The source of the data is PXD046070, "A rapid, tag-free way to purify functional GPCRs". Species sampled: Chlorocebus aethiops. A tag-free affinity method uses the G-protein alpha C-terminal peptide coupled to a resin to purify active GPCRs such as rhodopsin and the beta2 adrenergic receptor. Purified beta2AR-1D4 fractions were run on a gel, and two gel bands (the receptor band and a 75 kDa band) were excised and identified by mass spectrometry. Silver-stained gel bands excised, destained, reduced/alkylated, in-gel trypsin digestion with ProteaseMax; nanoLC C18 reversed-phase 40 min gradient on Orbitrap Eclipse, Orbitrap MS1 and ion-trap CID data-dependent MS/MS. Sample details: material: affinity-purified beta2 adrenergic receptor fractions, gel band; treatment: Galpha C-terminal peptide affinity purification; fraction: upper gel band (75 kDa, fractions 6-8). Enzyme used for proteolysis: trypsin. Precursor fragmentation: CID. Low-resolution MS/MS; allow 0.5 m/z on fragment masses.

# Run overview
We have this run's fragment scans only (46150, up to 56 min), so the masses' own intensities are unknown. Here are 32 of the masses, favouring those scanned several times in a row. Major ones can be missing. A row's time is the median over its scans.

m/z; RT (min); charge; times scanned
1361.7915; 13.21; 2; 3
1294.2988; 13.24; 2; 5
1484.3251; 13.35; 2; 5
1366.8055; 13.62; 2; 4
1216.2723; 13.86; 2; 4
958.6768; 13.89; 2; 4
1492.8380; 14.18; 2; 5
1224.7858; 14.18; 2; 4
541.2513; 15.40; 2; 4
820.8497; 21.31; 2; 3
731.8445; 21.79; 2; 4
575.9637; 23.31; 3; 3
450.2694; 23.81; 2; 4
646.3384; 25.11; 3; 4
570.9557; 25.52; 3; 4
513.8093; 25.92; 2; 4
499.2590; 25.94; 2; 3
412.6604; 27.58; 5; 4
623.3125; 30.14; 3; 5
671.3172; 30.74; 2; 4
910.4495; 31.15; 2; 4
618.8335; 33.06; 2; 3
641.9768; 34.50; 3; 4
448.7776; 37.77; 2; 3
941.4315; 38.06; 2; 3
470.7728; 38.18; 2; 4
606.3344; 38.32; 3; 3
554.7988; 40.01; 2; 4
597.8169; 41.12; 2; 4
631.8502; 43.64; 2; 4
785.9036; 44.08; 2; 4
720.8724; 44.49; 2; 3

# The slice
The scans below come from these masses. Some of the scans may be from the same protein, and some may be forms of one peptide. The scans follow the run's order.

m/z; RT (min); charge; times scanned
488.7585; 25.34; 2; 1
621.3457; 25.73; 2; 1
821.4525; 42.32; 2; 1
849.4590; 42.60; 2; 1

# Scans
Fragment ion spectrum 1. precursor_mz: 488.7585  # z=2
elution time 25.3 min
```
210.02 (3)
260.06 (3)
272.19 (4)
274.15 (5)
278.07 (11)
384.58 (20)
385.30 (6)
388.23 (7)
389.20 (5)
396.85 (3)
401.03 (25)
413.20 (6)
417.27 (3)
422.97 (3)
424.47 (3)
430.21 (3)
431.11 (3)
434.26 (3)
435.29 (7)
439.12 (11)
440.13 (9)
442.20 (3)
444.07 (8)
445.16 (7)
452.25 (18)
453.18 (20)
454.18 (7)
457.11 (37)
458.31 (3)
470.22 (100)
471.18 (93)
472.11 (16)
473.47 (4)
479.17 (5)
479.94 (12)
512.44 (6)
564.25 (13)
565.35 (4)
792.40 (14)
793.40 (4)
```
Fragment assignments:
401.03  y3
792.40  y6
564.25  y4
479.94  prec-H2O^2
413.20  b4
793.40  y6+i
565.35  y4+i
396.85  y6^2
Leading candidate: LADLYEPR (probable)

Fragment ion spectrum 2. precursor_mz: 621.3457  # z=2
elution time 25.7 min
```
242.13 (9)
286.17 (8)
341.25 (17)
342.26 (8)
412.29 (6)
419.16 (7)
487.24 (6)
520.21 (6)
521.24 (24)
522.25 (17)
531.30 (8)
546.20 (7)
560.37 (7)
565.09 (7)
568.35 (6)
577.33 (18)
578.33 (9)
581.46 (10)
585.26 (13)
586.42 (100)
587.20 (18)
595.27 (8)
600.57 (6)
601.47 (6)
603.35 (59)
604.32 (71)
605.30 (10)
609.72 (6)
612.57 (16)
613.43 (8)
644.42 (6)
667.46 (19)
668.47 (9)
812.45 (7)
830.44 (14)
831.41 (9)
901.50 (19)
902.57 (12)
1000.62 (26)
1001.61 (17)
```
Fragment assignments:
1000.62  y10
901.50  y9
341.25  b3
1001.61  y10+i
612.57  prec-H2O^2
830.44  y8
902.57  y9+i
831.41  y8+i
242.13  b2
531.30  y5
565.09  y11^2
644.42  y6
Leading candidate: LQVAGEITTGPR (confident)

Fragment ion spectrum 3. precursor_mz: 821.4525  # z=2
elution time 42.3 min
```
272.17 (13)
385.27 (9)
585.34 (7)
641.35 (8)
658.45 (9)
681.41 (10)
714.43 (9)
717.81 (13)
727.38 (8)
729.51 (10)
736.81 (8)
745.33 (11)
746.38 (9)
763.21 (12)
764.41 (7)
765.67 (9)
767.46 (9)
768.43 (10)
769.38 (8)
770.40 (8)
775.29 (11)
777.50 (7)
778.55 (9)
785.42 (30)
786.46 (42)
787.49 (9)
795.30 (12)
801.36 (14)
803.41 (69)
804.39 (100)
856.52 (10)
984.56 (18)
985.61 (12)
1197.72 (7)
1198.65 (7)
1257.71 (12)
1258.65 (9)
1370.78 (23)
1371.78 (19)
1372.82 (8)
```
Fragment assignments:
786.46  b7
785.42  y7
1370.78  b13
1371.78  b13+i
984.56  y9
272.17  y2
1257.71  b12
985.61  y9+i
729.51  y13^2
768.43  y7-NH3 or b7-H2O
856.52  y8
385.27  y3
714.43  y6
767.46  y7-H2O
787.49  b7+i
658.45  b6
1258.65  b12+i
641.35  b6-NH3
585.34  y5
1197.72  y11
Leading candidate: LAFLNVQAAEEALPR (confident)

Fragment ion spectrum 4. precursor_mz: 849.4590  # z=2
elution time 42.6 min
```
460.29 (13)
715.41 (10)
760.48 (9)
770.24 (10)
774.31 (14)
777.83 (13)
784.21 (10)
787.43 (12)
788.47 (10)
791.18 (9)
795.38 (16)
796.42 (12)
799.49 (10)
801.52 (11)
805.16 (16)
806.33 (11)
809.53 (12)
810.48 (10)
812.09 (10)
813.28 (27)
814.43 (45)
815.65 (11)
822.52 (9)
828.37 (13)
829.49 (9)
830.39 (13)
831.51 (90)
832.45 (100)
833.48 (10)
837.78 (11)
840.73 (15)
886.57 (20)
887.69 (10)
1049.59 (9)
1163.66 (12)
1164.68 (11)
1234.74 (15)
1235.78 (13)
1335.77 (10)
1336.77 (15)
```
Fragment assignments:
886.57  y8
795.38  b8-NH3
1234.74  y11
840.73  prec-H2O^2
460.29  y4
1235.78  y11+i
1163.66  y10
787.43  y7
1164.68  y10+i
1335.77  y12
887.69  y8+i
1049.59  y9
Leading candidate: YGAATANYVEVVSLLK (probable)

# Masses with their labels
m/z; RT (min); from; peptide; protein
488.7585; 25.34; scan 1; LADLYEPR; SLC25A13
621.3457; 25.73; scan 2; LQVAGEITTGPR; SLC25A13
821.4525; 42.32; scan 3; LAFLNVQAAEEALPR; GPD2
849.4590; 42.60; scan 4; YGAATANYVEVVSLLK; GPD2

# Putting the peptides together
- Scans 1 and 2: 2 peptides of Electrogenic aspartate/glutamate antiporter SLC25A13, mitochondrial (SLC25A13, A0A0D9RKN2, Chlorocebus sabaeus). These scans cover residues 275-282 and 456-467 of its 675 residues.
- Scans 3 and 4: 2 peptides of Glycerol-3-phosphate dehydrogenase (GPD2, A0A0D9RTU2, Chlorocebus sabaeus). These scans cover residues 239-254 and 558-572 of its 727 residues.